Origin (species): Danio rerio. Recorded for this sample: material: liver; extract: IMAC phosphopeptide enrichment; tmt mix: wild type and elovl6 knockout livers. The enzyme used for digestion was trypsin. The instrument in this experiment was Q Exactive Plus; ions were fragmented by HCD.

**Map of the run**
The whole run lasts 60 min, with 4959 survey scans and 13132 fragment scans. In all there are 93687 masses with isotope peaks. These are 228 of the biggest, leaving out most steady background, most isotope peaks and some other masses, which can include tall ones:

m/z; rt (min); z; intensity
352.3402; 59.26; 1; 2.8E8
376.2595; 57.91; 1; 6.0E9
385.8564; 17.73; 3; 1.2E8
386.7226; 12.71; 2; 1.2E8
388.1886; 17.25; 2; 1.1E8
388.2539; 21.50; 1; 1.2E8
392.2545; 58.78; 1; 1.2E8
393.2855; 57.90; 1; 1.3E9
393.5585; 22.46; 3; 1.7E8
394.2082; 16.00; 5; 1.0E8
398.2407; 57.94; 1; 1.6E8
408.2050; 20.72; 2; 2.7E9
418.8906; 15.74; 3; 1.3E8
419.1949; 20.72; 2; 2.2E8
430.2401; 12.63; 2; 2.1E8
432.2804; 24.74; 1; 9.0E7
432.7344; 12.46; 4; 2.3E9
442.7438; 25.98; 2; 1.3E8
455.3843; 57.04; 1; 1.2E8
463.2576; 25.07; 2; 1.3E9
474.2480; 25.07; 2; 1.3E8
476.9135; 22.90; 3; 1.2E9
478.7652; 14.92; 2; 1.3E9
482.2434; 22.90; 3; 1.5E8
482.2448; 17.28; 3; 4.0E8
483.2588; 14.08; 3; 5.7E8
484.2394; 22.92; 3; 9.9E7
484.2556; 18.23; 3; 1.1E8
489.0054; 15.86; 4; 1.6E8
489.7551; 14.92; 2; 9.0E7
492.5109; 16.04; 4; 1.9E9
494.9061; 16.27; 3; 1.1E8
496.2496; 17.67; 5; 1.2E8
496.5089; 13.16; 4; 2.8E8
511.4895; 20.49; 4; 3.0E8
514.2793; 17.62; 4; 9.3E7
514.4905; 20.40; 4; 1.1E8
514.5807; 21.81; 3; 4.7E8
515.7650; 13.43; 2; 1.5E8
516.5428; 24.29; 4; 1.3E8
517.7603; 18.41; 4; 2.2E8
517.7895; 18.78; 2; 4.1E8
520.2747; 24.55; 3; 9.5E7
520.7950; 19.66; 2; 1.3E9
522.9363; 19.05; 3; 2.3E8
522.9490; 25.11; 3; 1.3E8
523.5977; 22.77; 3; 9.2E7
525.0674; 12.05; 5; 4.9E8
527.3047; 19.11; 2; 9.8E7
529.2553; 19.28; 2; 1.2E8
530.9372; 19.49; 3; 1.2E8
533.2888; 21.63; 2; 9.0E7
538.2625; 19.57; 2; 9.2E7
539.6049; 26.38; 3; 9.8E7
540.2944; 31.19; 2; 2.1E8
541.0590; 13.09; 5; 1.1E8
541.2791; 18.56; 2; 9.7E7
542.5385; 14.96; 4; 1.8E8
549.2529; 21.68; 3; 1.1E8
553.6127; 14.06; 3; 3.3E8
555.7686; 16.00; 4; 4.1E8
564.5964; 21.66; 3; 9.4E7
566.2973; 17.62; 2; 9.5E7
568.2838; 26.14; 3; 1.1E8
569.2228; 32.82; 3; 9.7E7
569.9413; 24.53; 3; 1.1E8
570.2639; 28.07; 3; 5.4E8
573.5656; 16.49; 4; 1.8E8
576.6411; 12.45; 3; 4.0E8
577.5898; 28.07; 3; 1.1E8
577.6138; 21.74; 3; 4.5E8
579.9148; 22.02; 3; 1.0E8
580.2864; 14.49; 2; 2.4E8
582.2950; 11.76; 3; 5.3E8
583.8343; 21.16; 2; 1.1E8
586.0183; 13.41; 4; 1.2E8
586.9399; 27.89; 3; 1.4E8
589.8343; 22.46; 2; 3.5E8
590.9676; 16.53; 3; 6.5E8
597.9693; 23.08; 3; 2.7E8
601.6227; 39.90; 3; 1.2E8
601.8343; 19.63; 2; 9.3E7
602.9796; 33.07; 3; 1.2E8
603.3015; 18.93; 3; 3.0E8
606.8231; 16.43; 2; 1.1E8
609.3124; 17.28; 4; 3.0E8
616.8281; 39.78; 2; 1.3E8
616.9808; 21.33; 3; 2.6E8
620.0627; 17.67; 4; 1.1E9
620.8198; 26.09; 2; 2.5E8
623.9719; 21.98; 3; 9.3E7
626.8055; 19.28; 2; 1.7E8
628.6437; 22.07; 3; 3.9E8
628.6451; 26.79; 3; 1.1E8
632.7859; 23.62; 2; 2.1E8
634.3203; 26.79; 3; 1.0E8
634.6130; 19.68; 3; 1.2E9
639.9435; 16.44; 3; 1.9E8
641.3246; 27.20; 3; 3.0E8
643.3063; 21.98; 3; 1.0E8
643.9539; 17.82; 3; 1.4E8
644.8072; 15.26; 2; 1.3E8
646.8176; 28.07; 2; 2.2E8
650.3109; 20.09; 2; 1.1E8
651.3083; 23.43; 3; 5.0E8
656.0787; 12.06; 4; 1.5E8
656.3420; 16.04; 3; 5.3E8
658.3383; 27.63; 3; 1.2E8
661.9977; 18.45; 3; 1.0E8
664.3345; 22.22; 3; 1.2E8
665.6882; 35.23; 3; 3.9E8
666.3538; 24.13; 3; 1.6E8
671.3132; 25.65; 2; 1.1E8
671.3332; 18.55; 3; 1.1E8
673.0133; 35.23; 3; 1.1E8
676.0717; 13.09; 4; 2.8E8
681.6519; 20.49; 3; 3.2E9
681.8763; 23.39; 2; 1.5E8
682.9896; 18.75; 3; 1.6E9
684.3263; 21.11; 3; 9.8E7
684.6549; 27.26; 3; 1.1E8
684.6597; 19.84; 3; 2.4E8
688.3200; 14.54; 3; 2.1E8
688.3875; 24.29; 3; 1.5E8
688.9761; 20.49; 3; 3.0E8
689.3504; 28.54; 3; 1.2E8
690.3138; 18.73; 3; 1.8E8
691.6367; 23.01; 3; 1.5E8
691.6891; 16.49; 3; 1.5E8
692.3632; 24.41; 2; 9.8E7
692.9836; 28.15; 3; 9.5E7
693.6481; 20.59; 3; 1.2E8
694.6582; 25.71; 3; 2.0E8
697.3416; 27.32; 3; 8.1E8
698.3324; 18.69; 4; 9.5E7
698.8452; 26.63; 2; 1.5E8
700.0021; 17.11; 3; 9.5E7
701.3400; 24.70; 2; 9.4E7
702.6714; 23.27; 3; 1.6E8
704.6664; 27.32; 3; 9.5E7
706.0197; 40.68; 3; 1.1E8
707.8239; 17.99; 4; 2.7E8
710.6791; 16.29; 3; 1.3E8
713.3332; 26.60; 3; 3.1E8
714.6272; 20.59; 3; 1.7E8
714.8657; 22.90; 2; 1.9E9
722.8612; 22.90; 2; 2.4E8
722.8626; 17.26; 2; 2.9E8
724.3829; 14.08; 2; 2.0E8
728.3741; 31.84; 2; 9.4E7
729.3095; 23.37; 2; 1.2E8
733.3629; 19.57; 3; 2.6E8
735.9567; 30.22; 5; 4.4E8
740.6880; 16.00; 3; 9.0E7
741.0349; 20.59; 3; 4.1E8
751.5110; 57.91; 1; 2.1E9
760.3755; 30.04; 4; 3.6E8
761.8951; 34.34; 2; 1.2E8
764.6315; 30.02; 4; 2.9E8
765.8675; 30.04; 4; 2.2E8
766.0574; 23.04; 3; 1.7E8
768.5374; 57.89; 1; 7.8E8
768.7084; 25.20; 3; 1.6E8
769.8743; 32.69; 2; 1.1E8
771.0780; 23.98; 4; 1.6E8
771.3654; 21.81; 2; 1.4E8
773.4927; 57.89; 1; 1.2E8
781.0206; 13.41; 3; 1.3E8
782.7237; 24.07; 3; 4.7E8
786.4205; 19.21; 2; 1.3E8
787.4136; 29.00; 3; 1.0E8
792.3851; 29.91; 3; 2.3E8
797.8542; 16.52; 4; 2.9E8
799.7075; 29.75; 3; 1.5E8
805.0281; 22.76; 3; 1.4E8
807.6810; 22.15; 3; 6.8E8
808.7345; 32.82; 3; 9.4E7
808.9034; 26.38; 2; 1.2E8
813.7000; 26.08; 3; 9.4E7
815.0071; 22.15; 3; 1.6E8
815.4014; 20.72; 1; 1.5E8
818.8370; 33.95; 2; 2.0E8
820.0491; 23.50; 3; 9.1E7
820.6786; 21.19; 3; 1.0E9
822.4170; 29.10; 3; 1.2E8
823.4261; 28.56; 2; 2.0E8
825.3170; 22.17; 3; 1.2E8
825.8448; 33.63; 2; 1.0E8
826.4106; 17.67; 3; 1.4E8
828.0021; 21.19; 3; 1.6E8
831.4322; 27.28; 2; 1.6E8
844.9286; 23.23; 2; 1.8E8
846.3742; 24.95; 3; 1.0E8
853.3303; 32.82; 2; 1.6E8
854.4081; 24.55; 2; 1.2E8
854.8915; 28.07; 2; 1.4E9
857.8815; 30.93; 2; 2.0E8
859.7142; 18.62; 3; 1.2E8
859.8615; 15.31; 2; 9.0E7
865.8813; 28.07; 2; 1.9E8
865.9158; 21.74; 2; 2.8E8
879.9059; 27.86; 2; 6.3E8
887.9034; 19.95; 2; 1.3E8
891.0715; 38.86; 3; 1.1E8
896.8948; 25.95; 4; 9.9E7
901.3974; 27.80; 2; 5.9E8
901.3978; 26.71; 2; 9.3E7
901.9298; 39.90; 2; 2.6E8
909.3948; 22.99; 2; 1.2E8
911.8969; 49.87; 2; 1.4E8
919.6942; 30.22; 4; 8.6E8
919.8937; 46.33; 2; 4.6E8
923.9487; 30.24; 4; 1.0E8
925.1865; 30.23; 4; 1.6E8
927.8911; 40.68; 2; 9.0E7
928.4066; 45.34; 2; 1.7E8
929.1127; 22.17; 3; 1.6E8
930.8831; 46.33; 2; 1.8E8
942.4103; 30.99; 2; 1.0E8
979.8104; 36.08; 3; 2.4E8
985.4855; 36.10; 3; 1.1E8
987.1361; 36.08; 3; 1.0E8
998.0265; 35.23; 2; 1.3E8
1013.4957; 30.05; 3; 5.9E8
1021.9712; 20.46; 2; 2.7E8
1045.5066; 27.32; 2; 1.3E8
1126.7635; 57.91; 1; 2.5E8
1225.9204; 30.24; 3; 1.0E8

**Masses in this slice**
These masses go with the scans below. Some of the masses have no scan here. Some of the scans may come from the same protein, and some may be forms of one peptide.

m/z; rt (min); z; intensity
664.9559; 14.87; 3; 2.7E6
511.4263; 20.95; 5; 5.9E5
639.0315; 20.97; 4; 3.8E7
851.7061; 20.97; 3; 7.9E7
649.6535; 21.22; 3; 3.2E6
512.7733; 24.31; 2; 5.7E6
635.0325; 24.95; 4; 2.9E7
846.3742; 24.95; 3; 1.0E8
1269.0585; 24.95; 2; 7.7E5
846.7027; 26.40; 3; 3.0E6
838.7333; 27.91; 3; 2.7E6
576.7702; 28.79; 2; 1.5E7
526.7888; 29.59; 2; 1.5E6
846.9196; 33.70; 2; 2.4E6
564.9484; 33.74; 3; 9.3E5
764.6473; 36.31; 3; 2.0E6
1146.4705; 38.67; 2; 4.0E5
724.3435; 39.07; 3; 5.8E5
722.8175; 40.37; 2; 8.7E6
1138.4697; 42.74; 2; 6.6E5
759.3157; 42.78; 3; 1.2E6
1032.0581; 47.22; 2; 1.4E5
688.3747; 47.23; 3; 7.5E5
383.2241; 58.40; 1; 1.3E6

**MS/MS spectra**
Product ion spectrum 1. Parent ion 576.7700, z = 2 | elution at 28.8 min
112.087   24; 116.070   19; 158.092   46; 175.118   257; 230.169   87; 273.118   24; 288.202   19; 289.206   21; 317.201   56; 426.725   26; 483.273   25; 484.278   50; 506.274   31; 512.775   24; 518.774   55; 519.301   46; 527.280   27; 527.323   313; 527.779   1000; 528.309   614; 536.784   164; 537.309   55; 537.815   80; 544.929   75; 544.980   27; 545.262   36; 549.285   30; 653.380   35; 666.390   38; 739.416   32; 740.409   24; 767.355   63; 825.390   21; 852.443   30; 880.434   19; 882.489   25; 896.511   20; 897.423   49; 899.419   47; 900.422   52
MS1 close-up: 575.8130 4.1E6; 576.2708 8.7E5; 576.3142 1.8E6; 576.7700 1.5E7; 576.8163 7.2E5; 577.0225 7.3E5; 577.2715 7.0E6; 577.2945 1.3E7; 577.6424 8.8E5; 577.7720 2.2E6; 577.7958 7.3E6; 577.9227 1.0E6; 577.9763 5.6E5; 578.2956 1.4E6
ID: (+229.16)-SYS(+79.97)MSLR
ID confidence: likely
Source protein: Xenotropic and polytropic retrovirus receptor 1 homolog (xpr1, A8DZH4), if the peptide is right
Peak annotations: 175.118 [y1] | 288.202 [y2] | 506.274 [y4] | 317.201 [b1] | 158.092 [y1-NH3] | 549.285 [b3-H3PO4] | 767.355 [b5-H3PO4] | 880.434 [b6-H3PO4] | 289.206 [a1] | 527.779 [prec-H3PO4(2+)] | 112.087 [imm. R-NH3] | 230.169 [intact tag]

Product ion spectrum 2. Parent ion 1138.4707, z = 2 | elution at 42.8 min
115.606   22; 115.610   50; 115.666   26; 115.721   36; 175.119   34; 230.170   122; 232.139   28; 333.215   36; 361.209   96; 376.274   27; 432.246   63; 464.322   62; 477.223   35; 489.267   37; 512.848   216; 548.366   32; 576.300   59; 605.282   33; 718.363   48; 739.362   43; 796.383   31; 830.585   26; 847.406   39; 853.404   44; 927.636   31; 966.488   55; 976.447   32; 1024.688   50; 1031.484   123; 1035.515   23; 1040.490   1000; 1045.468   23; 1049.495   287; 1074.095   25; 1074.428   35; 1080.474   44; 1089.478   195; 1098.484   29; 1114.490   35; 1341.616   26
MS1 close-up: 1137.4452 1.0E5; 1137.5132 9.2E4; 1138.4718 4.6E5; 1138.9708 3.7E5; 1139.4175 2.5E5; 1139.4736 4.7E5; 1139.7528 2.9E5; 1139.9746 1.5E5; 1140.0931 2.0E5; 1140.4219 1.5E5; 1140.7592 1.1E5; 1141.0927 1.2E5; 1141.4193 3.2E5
ID: (+229.16)-MAGSYGGLS(+79.97)S(+79.97)EELQNMGR
ID confidence: confident
Source protein: Ameloblastin isoform X1 (ambn, A0AC58JHC6)
Peak annotations: 175.119 [y1] | 232.139 [y2] | 477.223 [y4] | 605.282 [y5] | 718.363 [y6] | 847.406 [y7] | 976.447 [y8] | 361.209 [b1] | 432.246 [b2] | 489.267 [b3] | 576.300 [b4] | 739.362 [b5] | 796.383 [b6] | 853.404 [b7] | 966.488 [b8] | 1045.468 [y9-H3PO4] | 1035.515 [b9-H3PO4] | 333.215 [a1] | 1089.478 [prec-H3PO4(2+)] | 230.170 [intact tag]

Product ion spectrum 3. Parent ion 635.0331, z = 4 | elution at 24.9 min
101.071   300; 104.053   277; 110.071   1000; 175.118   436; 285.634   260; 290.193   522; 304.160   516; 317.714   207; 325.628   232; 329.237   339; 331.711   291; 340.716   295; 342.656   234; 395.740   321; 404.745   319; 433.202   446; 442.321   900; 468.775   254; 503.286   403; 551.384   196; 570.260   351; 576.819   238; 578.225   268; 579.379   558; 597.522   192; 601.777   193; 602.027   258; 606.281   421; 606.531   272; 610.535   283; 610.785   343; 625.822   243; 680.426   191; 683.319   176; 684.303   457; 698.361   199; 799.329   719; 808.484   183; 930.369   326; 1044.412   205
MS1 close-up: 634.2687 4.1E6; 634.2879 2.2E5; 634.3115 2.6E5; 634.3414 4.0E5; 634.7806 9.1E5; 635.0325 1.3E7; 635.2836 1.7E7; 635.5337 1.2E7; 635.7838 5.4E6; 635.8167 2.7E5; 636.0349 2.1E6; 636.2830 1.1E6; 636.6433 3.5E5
ID: (+229.16)-VLHTQQS(+79.97)FDQNMDNHEER
ID confidence: confident
Source protein: Plexin-B2a isoform X1 (plxnb2a.1, A0AC58J7C8)
Peak annotations: 175.118 [y1] | 304.160 [y2] | 433.202 [y3] | 570.260 [y4] | 285.634 [y4(2+)] | 684.303 [y5] | 342.656 [y5(2+)] | 799.329 [y6] | 930.369 [y7] | 1044.412 [y8] | 329.237 [b1] | 442.321 [b2] | 579.379 [b3] | 290.193 [b3(2+)] | 680.426 [b4] | 340.716 [b4(2+)] | 808.484 [b5] | 404.745 [b5(2+)] | 468.775 [b6(2+)] | 683.319 [b9(2+)] | 578.225 [y9-NH3(2+)] | 331.711 [b4-H2O(2+)] | 395.740 [b5-H2O(2+)] | 503.286 [b7-H3PO4(2+)] | 576.819 [b8-H3PO4(2+)] | 698.361 [b10-H3PO4(2+)] | 551.384 [a3] | 610.535 [prec-H3PO4(4+)] | 101.071 [imm. Q] | 104.053 [imm. M] | 110.071 [imm. H] | 610.785 [prec-H3PO4(4+) isotope]

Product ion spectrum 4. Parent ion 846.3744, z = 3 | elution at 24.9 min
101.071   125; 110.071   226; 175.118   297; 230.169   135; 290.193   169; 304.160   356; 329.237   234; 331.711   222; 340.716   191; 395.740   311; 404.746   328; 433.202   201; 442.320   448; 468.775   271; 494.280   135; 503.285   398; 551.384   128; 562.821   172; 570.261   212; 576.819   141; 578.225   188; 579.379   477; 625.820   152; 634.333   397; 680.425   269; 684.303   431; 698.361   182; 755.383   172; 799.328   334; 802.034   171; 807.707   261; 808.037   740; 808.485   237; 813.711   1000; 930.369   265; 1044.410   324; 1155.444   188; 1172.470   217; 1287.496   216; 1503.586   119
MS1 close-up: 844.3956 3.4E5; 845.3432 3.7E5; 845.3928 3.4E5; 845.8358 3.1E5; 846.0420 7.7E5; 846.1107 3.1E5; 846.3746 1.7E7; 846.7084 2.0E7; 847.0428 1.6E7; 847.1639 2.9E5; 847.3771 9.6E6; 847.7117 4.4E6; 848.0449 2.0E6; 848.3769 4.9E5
Same neutral mass as scan 3, in a different charge state and at about the same time. Recurring here: that scan's y1, y2, y3, y4, y5, y6, y7 and y8.
ID: (+229.16)-VLHTQQS(+79.97)FDQNMDNHEER
ID confidence: confident
Source protein: Plexin-B2a isoform X1 (plxnb2a.1, A0AC58J7C8)
Peak annotations: 175.118 [y1] | 304.160 [y2] | 433.202 [y3] | 570.261 [y4] | 684.303 [y5] | 799.328 [y6] | 930.369 [y7] | 1044.410 [y8] | 1172.470 [y9] | 1287.496 [y10] | 329.237 [b1] | 442.320 [b2] | 579.379 [b3] | 290.193 [b3(2+)] | 680.425 [b4] | 340.716 [b4(2+)] | 808.485 [b5] | 404.746 [b5(2+)] | 468.775 [b6(2+)] | 1155.444 [y9-NH3] | 578.225 [y9-NH3(2+)] | 1503.586 [y12-H3PO4] | 331.711 [b4-H2O(2+)] | 395.740 [b5-H2O(2+)] | 503.285 [b7-H3PO4(2+)] | 576.819 [b8-H3PO4(2+)] | 634.333 [b9-H3PO4(2+)] | 698.361 [b10-H3PO4(2+)] | 755.383 [b11-H3PO4(2+)] | 551.384 [a3] | 813.711 [prec-H3PO4(3+)] | 101.071 [imm. Q] | 110.071 [imm. H] | 230.169 [intact tag]

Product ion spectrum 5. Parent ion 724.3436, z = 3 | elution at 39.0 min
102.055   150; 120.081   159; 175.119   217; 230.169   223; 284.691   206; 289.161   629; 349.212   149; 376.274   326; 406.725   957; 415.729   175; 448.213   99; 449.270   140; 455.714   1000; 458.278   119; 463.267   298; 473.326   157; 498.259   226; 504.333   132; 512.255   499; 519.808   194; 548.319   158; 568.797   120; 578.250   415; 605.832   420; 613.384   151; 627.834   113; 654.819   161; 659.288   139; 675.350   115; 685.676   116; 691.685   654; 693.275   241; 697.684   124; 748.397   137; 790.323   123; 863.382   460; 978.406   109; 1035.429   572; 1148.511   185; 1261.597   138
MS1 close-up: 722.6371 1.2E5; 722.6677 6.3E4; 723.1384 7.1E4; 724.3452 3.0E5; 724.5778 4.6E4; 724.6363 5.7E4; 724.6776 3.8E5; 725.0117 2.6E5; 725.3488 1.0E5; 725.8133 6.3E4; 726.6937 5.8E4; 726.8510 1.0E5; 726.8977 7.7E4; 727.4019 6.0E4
ID: (+229.16)-RLS(+79.97)EDLLGNGLDSSDGGR with an M+1 precursor
ID confidence: probable
Peak annotations: 175.119 [y1] | 289.161 [y3] | 578.250 [y6] | 693.275 [y7] | 863.382 [y9] | 455.714 [b5(2+)] | 512.255 [b6(2+)] | 568.797 [b7(2+)] | 284.691 [b3-H3PO4(2+)] | 349.212 [b4-H3PO4(2+)] | 406.725 [b5-H3PO4(2+)] | 463.267 [b6-H3PO4(2+)] | 519.808 [b7-H3PO4(2+)] | 548.319 [b8-H3PO4(2+)] | 102.055 [imm. E] | 230.169 [intact tag]

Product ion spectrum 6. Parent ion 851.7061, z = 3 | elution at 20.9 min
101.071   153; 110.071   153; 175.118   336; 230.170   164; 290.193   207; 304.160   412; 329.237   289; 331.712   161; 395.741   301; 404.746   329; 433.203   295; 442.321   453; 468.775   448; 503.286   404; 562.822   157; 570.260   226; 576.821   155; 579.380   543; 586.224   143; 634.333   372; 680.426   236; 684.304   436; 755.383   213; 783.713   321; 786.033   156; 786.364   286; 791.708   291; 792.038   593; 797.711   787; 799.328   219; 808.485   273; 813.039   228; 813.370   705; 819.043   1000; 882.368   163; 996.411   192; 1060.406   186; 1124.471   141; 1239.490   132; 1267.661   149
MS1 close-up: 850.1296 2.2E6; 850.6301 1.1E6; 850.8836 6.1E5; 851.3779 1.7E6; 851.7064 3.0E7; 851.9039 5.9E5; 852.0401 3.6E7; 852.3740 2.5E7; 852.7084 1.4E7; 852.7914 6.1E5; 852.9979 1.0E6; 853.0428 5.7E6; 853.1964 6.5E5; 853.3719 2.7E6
Against scan 3, this peptide measures about 15.99 Da heavier. Shared peaks include scan 3's b5(2+), b6(2+), y1, y2, y3, y4, y5 and y6. Shifted by that mass: scan 3's y8 to 1060.406.
ID: (+229.16)-VLHTQQS(+79.97)FDQNM(+15.99)DNHEER
ID confidence: confident
Source protein: Plexin-B2a isoform X1 (plxnb2a.1, A0AC58J7C8)
Peak annotations: 175.118 [y1] | 304.160 [y2] | 433.203 [y3] | 570.260 [y4] | 684.304 [y5] | 799.328 [y6] | 1060.406 [y8] | 329.237 [b1] | 442.321 [b2] | 579.380 [b3] | 290.193 [b3(2+)] | 680.426 [b4] | 808.485 [b5] | 404.746 [b5(2+)] | 468.775 [b6(2+)] | 882.368 [y7-CH4SO] | 996.411 [y8-CH4SO] | 1124.471 [y9-CH4SO] | 586.224 [y9-NH3(2+)] | 1239.490 [y10-CH4SO] | 331.712 [b4-H2O(2+)] | 395.741 [b5-H2O(2+)] | 503.286 [b7-H3PO4(2+)] | 576.821 [b8-H3PO4(2+)] | 1267.661 [b9-H3PO4] | 634.333 [b9-H3PO4(2+)] | 755.383 [b11-H3PO4(2+)] | 819.043 [prec-H3PO4(3+)] | 101.071 [imm. Q] | 110.071 [imm. H] | 230.170 [intact tag]

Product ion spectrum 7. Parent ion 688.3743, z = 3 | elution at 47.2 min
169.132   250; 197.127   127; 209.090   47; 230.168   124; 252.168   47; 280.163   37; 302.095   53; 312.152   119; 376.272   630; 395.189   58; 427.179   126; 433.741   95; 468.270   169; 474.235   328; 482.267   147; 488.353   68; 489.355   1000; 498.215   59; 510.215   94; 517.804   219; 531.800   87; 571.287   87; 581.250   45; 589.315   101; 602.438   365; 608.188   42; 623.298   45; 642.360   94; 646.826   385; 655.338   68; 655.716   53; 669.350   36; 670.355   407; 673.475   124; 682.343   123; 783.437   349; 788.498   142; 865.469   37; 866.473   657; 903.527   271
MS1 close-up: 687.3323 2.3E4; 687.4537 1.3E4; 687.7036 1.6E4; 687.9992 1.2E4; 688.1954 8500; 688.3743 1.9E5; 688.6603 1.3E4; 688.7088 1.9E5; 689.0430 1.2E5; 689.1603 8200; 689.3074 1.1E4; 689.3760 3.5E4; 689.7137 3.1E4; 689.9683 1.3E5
ID: (+229.16)-EDPVLT(+79.97)PVDDAIIK(+229.16)
ID confidence: confident
Source protein: Protein kinase C (prkcea, E7F368)
Peak annotations: 376.272 [y1] | 489.355 [y2] | 602.438 [y3] | 673.475 [y4] | 788.498 [y5] | 903.527 [y6] | 474.235 [b2] | 571.287 [b3] | 670.355 [b4] | 783.437 [b5] | 866.473 [b6-H3PO4] | 642.360 [a4] | 169.132 [internal PV-CO] | 197.127 [internal PV] | 302.095 [internal DDA] | 312.152 [internal DPV] | 427.179 [internal PVDD] | 498.215 [internal PVDDA] | 230.168 [intact tag]

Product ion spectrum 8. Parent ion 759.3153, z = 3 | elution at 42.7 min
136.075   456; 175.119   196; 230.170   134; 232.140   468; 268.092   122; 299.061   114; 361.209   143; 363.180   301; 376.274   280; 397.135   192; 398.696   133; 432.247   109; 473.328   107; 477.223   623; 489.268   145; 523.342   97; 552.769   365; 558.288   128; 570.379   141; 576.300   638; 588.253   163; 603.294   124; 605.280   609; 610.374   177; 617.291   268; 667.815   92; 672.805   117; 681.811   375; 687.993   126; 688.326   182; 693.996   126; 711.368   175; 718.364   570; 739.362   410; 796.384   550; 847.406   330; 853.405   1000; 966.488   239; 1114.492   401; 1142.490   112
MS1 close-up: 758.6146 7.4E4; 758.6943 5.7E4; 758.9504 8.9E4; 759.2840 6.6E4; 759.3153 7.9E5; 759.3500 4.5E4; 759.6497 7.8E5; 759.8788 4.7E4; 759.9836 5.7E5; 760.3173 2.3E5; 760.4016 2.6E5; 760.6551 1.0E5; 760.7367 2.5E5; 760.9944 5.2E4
Same neutral mass as scan 2, at another charge and at about the same time. Recurring here: that scan's b7, b8, y1, y2, y4, y5, y6 and y7.
ID: (+229.16)-MAGSYGGLS(+79.97)S(+79.97)EELQNMGR
ID confidence: confident
Source protein: Ameloblastin isoform X1 (ambn, A0AC58JHC6)
Peak annotations: 175.119 [y1] | 232.140 [y2] | 363.180 [y3] | 477.223 [y4] | 605.280 [y5] | 718.364 [y6] | 847.406 [y7] | 361.209 [b1] | 432.247 [b2] | 489.268 [b3] | 576.300 [b4] | 739.362 [b5] | 796.384 [b6] | 853.405 [b7] | 966.488 [b8] | 588.253 [y5-NH3] | 558.288 [b4-H2O] | 711.368 [a5] | 136.075 [imm. Y] | 230.170 [intact tag]

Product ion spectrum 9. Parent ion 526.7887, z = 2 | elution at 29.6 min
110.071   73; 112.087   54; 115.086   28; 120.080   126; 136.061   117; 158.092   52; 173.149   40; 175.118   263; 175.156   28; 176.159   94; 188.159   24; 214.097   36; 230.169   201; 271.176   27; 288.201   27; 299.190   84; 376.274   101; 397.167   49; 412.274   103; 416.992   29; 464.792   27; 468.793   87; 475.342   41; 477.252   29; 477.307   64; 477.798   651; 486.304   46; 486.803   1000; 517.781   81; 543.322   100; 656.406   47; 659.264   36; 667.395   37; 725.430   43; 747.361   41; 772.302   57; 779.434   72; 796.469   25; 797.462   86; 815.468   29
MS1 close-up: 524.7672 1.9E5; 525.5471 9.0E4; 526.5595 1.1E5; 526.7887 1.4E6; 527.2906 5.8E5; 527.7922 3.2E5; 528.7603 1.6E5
ID: (+229.16)-S(+79.97)LPGTLR
ID confidence: likely
Runners-up: (+229.16)-S(+79.97)LPGTIR (unlikely)
Source protein: Membrane-associated guanylate kinase, WW and PDZ domain-containing protein 3 isoform X2 (magixa, A0AC58G9L7), if the peptide is right
Peak annotations (best match): 175.118 [y1] | 288.201 [y2] | 543.322 [y5] | 656.406 [y6] | 397.167 [b1] | 158.092 [y1-NH3] | 271.176 [y2-NH3] | 412.274 [b2-H3PO4] | 667.395 [b5-H3PO4] | 747.361 [b5-H2O] | 477.798 [prec-H3PO4(2+)] | 517.781 [prec-H2O(2+)] | 112.087 [imm. R-NH3] | 230.169 [intact tag]

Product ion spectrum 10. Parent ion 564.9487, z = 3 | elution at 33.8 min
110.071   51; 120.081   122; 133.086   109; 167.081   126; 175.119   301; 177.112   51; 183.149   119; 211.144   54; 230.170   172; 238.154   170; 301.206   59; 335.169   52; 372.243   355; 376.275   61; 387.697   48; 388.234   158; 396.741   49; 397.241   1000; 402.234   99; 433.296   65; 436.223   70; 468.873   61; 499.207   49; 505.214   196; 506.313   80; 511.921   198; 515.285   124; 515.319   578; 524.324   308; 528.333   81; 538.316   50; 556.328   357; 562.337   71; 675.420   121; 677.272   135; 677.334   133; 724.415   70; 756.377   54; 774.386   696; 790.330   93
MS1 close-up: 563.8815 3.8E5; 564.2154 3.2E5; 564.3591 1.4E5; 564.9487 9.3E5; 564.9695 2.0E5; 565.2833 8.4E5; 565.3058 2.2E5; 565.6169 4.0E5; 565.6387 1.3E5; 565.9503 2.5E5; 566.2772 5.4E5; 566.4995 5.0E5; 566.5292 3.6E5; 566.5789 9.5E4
ID: (+229.16)-AAPSVS(+79.97)PPGTWASR
ID confidence: confident
Source protein: LIM domain-containing protein 1 isoform X1 (limd1a, A0AC58HIF7)
Peak annotations: 175.119 [y1] | 677.334 [y6] | 774.386 [y7] | 387.697 [y7(2+)] | 436.223 [y8(2+)] | 301.206 [b1] | 372.243 [b2] | 556.328 [b4] | 756.377 [y7-H2O] | 538.316 [b4-H2O] | 724.415 [b6-H3PO4] | 528.333 [a4] | 230.170 [intact tag]

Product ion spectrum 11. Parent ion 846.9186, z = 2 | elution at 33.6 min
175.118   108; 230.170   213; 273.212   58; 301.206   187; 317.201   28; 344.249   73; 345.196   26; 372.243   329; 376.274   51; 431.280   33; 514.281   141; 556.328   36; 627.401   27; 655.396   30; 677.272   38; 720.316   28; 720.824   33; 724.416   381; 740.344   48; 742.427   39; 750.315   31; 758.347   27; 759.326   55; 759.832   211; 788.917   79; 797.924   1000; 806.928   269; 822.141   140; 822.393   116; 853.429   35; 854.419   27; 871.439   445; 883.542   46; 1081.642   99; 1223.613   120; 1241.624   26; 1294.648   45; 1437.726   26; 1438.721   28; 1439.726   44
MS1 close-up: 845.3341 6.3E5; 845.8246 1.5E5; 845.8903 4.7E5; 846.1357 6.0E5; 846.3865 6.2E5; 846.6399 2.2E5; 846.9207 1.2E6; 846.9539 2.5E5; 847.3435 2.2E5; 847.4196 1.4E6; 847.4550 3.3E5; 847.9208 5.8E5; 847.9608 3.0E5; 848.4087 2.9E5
Same neutral mass as scan 10, at another charge and at about the same time. Recurring here: scan 10's b1, b2, b4 and y1.
ID: (+229.16)-AAPSVS(+79.97)PPGTWASR
ID confidence: probable
Source protein: LIM domain-containing protein 1 isoform X1 (limd1a, A0AC58HIF7)
Peak annotations: 175.118 [y1] | 871.439 [y8] | 301.206 [b1] | 372.243 [b2] | 556.328 [b4] | 655.396 [b5] | 822.393 [b6] | 853.429 [y8-H2O] | 854.419 [y8-NH3] | 1223.613 [y12-H3PO4] | 1294.648 [y13-H3PO4] | 724.416 [b6-H3PO4] | 273.212 [a1] | 344.249 [a2] | 627.401 [a5] | 797.924 [prec-H3PO4(2+)] | 230.170 [intact tag]

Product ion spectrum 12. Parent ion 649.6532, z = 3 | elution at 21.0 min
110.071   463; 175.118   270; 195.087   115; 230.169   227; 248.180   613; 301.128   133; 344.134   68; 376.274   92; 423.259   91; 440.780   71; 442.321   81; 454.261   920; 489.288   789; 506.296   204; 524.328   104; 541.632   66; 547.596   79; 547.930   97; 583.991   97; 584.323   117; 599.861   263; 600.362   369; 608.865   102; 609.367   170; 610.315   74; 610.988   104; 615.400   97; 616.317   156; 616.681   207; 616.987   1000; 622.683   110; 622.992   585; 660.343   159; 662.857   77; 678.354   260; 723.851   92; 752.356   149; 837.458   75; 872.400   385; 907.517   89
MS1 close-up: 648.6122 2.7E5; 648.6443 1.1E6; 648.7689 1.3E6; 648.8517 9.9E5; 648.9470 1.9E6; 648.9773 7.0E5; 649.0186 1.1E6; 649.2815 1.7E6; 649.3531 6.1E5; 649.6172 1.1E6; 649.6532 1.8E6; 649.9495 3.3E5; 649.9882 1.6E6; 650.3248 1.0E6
ID: (+229.16)-SIRPPQS(+79.97)PPQNC(+57.02)TR
ID confidence: possible
Source protein: small monomeric GTPase (rab40c, Q1RLP4), if the peptide is right
Peak annotations: 175.118 [y1] | 872.400 [y7] | 489.288 [b7-H3PO4(2+)] | 616.987 [prec-H3PO4(3+)] | 230.169 [intact tag]

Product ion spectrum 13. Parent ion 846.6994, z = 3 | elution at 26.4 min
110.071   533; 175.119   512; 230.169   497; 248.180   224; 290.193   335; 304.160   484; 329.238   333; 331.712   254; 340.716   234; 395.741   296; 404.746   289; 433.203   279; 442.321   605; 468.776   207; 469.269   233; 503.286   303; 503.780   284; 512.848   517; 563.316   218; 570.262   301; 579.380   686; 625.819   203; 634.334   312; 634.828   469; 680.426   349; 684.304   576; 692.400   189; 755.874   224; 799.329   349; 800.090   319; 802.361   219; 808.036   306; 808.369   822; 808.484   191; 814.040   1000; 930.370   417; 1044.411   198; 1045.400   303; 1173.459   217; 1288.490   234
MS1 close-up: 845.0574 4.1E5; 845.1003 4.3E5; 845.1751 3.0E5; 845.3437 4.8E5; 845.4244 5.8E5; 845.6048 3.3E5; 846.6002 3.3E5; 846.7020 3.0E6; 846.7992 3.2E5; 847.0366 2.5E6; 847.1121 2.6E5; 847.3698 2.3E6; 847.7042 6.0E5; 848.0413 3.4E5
Against scan 3, this peptide measures about 0.97 Da heavier. Recurring here: scan 3's b6(2+), y1, y2, y3, y4, y5, y6 and y7. Shifted by that mass: scan 3's y8 to 1045.400.
ID: (+229.16)-VLHTQQS(+79.97)FDQN(+0.98)MDNHEER
ID confidence: probable
Source protein: Plexin-B2a isoform X1 (plxnb2a.1, A0AC58J7C8)
Peak annotations: 175.119 [y1] | 304.160 [y2] | 433.203 [y3] | 570.262 [y4] | 684.304 [y5] | 799.329 [y6] | 930.370 [y7] | 1045.400 [y8] | 1173.459 [y9] | 1288.490 [y10] | 329.238 [b1] | 442.321 [b2] | 579.380 [b3] | 290.193 [b3(2+)] | 680.426 [b4] | 340.716 [b4(2+)] | 808.484 [b5] | 404.746 [b5(2+)] | 468.776 [b6(2+)] | 331.712 [b4-H2O(2+)] | 395.741 [b5-H2O(2+)] | 503.286 [b7-H3PO4(2+)] | 634.334 [b9-H3PO4(2+)] | 755.874 [b11-H3PO4(2+)] | 814.040 [prec-H3PO4(3+)] | 110.071 [imm. H] | 230.169 [intact tag]

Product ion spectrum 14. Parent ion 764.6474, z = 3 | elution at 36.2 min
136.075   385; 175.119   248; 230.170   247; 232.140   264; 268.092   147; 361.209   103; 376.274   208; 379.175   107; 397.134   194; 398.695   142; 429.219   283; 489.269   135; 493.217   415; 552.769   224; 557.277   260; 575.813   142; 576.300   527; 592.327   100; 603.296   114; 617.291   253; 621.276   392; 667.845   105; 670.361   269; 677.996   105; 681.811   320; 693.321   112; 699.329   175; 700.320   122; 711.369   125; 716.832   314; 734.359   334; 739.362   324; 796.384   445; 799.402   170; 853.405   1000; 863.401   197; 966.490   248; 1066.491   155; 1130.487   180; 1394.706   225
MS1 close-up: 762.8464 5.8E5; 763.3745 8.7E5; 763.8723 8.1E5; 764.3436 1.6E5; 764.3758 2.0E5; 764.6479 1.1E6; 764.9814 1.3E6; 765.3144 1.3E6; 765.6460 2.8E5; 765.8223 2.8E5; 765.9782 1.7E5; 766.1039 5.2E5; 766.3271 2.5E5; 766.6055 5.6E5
Compared with scan 2, the neutral mass is about 15.99 Da heavier. Shared peaks include that scan's b3, b4, b5, b6, b7, b8, y1 and y2. Shifted by that mass: that scan's y4 to 493.217, y5 to 621.276, y6 to 734.359, y7 to 863.401.
ID: (+229.16)-MAGSYGGLS(+79.97)S(+79.97)EELQNM(+15.99)GR
ID confidence: confident
Source protein: Ameloblastin isoform X1 (ambn, A0AC58JHC6)
Peak annotations: 175.119 [y1] | 232.140 [y2] | 379.175 [y3] | 493.217 [y4] | 621.276 [y5] | 734.359 [y6] | 863.401 [y7] | 361.209 [b1] | 489.269 [b3] | 576.300 [b4] | 739.362 [b5] | 796.384 [b6] | 853.405 [b7] | 966.490 [b8] | 429.219 [y4-CH4SO] | 557.277 [y5-CH4SO] | 670.361 [y6-CH4SO] | 799.402 [y7-CH4SO] | 711.369 [a5] | 136.075 [imm. Y] | 230.170 [intact tag]

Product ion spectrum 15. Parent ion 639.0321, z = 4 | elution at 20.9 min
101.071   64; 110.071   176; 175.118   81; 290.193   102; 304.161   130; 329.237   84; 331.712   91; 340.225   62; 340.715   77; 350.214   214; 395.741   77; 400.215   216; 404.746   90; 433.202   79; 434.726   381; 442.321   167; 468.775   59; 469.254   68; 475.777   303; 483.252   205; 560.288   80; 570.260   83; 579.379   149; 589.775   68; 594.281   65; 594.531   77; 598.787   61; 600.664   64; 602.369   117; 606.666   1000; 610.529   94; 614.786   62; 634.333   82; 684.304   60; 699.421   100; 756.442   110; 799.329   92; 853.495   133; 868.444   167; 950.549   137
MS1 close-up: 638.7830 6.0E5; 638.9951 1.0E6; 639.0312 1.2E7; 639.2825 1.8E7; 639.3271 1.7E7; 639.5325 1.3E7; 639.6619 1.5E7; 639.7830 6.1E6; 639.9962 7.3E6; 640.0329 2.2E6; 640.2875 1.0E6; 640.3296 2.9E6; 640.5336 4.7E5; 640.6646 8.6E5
Same neutral mass as scan 6, at another charge and at about the same time. Recurring here: that scan's b5(2+), b6(2+), y1, y2, y3, y4, y5 and y6.
ID: (+229.16)-VLHTQQS(+79.97)FDQNM(+15.99)DNHEER
ID confidence: probable
Runners-up: (+229.16)-VLHT(+79.97)QQSFDQNM(+15.99)DNHEER (unlikely)
Source protein: Plexin-B2a isoform X1 (plxnb2a.1, A0AC58J7C8)
Peak annotations (best match): 175.118 [y1] | 304.161 [y2] | 433.202 [y3] | 570.260 [y4] | 684.304 [y5] | 799.329 [y6] | 329.237 [b1] | 442.321 [b2] | 579.379 [b3] | 290.193 [b3(2+)] | 340.715 [b4(2+)] | 404.746 [b5(2+)] | 468.775 [b6(2+)] | 331.712 [b4-H2O(2+)] | 395.741 [b5-H2O(2+)] | 634.333 [b9-H3PO4(2+)] | 101.071 [imm. Q] | 110.071 [imm. H]

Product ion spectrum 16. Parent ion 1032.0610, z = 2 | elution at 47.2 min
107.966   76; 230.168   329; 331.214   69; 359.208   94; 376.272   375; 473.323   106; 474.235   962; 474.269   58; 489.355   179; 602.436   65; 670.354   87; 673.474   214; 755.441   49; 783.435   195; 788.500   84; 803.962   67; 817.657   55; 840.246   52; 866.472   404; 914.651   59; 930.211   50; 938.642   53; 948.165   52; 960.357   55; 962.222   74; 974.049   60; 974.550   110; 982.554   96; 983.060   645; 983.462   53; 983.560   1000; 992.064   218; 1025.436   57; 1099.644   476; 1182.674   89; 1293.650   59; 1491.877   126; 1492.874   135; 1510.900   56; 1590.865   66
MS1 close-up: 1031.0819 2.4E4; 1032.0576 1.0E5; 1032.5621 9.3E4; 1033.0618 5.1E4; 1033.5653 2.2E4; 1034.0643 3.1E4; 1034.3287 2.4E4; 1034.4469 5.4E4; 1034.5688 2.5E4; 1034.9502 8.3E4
Same neutral mass as scan 7, in a different charge state and at about the same time. Recurring here: scan 7's b2, b4, b5, y1, y2, y3, y4 and y5.
ID: (+229.16)-EDPVLT(+79.97)PVDDAIIK(+229.16)
ID confidence: confident
Source protein: Protein kinase C (prkcea, E7F368)
Peak annotations: 376.272 [y1] | 489.355 [y2] | 602.436 [y3] | 673.474 [y4] | 788.500 [y5] | 1099.644 [y8] | 359.208 [b1] | 474.235 [b2] | 670.354 [b4] | 783.435 [b5] | 1182.674 [y9-H3PO4] | 1491.877 [y12-H3PO4] | 803.962 [y13-H3PO4(2+)] | 866.472 [b6-H3PO4] | 331.214 [a1] | 755.441 [a5] | 983.060 [prec-H3PO4(2+)] | 230.168 [intact tag] | 983.560 [prec-H3PO4(2+) isotope] | 1492.874 [y12-H3PO4 isotope]

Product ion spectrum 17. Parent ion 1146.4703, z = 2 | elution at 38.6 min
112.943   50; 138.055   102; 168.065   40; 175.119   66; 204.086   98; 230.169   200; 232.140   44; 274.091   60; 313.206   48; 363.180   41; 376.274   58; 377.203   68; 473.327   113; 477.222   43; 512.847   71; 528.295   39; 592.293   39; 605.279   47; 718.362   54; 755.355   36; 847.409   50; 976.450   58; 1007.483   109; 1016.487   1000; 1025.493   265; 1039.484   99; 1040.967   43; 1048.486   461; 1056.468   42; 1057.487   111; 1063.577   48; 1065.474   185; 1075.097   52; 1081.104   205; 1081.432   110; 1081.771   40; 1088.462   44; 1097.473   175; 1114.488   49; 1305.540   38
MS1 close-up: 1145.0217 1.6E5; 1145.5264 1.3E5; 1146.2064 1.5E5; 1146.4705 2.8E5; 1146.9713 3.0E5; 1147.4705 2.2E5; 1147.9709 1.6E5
Against scan 2, this peptide measures about 16.00 Da heavier. Recurring here: that scan's y1, y2, y4, y5, y6, y7 and y8. Shifted by that mass: that scan's b1 to 377.203, b4 to 592.293, b5 to 755.355.
ID: (+229.16)-M(+15.99)AGSYGGLS(+79.97)S(+79.97)EELQNMGR
ID confidence: probable
Source protein: Ameloblastin isoform X1 (ambn, A0AC58JHC6)
Peak annotations: 175.119 [y1] | 232.140 [y2] | 363.180 [y3] | 477.222 [y4] | 605.279 [y5] | 718.362 [y6] | 847.409 [y7] | 976.450 [y8] | 377.203 [b1] | 592.293 [b4] | 755.355 [b5] | 528.295 [b4-CH4SO] | 1097.473 [prec-H3PO4(2+)] | 230.169 [intact tag]

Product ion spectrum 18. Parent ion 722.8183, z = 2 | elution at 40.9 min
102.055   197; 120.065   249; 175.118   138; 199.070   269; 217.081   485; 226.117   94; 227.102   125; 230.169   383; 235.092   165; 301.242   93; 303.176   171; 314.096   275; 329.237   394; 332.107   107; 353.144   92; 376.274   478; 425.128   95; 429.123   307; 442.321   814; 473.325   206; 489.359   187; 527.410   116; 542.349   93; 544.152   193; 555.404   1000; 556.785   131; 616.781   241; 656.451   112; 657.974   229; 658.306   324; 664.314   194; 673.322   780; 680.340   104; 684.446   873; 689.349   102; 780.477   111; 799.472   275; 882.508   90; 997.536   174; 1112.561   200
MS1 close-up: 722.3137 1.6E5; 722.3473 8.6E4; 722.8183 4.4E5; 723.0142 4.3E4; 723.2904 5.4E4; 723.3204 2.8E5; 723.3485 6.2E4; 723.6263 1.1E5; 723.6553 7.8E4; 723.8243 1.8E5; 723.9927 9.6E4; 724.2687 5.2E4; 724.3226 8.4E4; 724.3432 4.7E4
ID: (+229.16)-VLIEDT(+79.97)DDDT
ID confidence: confident
Source protein: Xenotropic and polytropic retrovirus receptor 1 homolog (xpr1, A8DZH4)
Peak annotations: 120.065 [y1] | 235.092 [y2] | 329.237 [b1] | 442.321 [b2] | 555.404 [b3] | 684.446 [b4] | 799.472 [b5] | 102.055 [y1-H2O] | 217.081 [y2-H2O] | 332.107 [y3-H2O] | 882.508 [b6-H3PO4] | 997.536 [b7-H3PO4] | 1112.561 [b8-H3PO4] | 301.242 [a1] | 527.410 [a3] | 656.451 [a4] | 230.169 [intact tag]

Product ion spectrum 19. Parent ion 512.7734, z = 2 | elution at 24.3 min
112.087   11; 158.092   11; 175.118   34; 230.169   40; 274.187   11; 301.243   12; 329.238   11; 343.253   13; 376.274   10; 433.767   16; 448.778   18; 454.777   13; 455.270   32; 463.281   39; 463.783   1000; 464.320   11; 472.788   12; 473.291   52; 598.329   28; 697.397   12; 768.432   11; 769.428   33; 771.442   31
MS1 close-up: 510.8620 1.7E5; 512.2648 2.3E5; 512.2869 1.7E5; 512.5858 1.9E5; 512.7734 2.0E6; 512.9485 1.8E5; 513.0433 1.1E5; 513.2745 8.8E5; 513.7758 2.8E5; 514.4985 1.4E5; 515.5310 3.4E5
ID: unassigned

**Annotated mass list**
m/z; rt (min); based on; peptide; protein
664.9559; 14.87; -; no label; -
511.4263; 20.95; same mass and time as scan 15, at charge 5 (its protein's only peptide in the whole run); (+229.16)-VLHTQQS(+79.97)FDQNM(+15.99)DNHEER (site uncertain); plxnb2a.1 (rests on one peptide)
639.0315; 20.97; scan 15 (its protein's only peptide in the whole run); (+229.16)-VLHTQQS(+79.97)FDQNM(+15.99)DNHEER (site uncertain); plxnb2a.1 (rests on one peptide)
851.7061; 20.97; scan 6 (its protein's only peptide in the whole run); (+229.16)-VLHTQQS(+79.97)FDQNM(+15.99)DNHEER; plxnb2a.1 (rests on one peptide)
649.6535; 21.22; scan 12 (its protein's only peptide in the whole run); (+229.16)-SIRPPQS(+79.97)PPQNC(+57.02)TR (only a guess); rab40c, if the peptide is right (rests on one peptide)
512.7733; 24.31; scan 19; no label; -
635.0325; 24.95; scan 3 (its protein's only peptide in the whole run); (+229.16)-VLHTQQS(+79.97)FDQNMDNHEER; plxnb2a.1 (rests on one peptide)
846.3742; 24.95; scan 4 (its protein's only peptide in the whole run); (+229.16)-VLHTQQS(+79.97)FDQNMDNHEER; plxnb2a.1 (rests on one peptide)
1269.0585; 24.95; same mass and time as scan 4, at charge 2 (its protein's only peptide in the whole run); (+229.16)-VLHTQQS(+79.97)FDQNMDNHEER; plxnb2a.1 (rests on one peptide)
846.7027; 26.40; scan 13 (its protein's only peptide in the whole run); (+229.16)-VLHTQQS(+79.97)FDQN(+0.98)MDNHEER; plxnb2a.1 (rests on one peptide)
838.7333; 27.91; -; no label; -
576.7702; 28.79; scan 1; (+229.16)-SYS(+79.97)MSLR (uncertain); xpr1, if the peptide is right
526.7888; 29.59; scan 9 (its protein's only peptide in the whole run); (+229.16)-S(+79.97)LPGTLR (uncertain); magixa, if the peptide is right (rests on one peptide)
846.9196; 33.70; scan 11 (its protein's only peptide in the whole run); (+229.16)-AAPSVS(+79.97)PPGTWASR; limd1a (rests on one peptide)
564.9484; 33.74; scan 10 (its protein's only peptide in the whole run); (+229.16)-AAPSVS(+79.97)PPGTWASR; limd1a (rests on one peptide)
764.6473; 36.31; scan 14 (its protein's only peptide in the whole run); (+229.16)-MAGSYGGLS(+79.97)S(+79.97)EELQNM(+15.99)GR; ambn (rests on one peptide)
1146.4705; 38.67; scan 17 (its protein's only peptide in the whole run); (+229.16)-M(+15.99)AGSYGGLS(+79.97)S(+79.97)EELQNMGR; ambn (rests on one peptide)
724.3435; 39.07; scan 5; (+229.16)-RLS(+79.97)EDLLGNGLDSSDGGR with an M+1 precursor; -
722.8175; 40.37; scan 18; (+229.16)-VLIEDT(+79.97)DDDT; xpr1
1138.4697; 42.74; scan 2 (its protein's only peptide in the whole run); (+229.16)-MAGSYGGLS(+79.97)S(+79.97)EELQNMGR; ambn (rests on one peptide)
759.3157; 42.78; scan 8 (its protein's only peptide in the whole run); (+229.16)-MAGSYGGLS(+79.97)S(+79.97)EELQNMGR; ambn (rests on one peptide)
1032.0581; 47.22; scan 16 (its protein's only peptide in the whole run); (+229.16)-EDPVLT(+79.97)PVDDAIIK(+229.16); prkcea (rests on one peptide)
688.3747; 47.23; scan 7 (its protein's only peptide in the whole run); (+229.16)-EDPVLT(+79.97)PVDDAIIK(+229.16); prkcea (rests on one peptide)
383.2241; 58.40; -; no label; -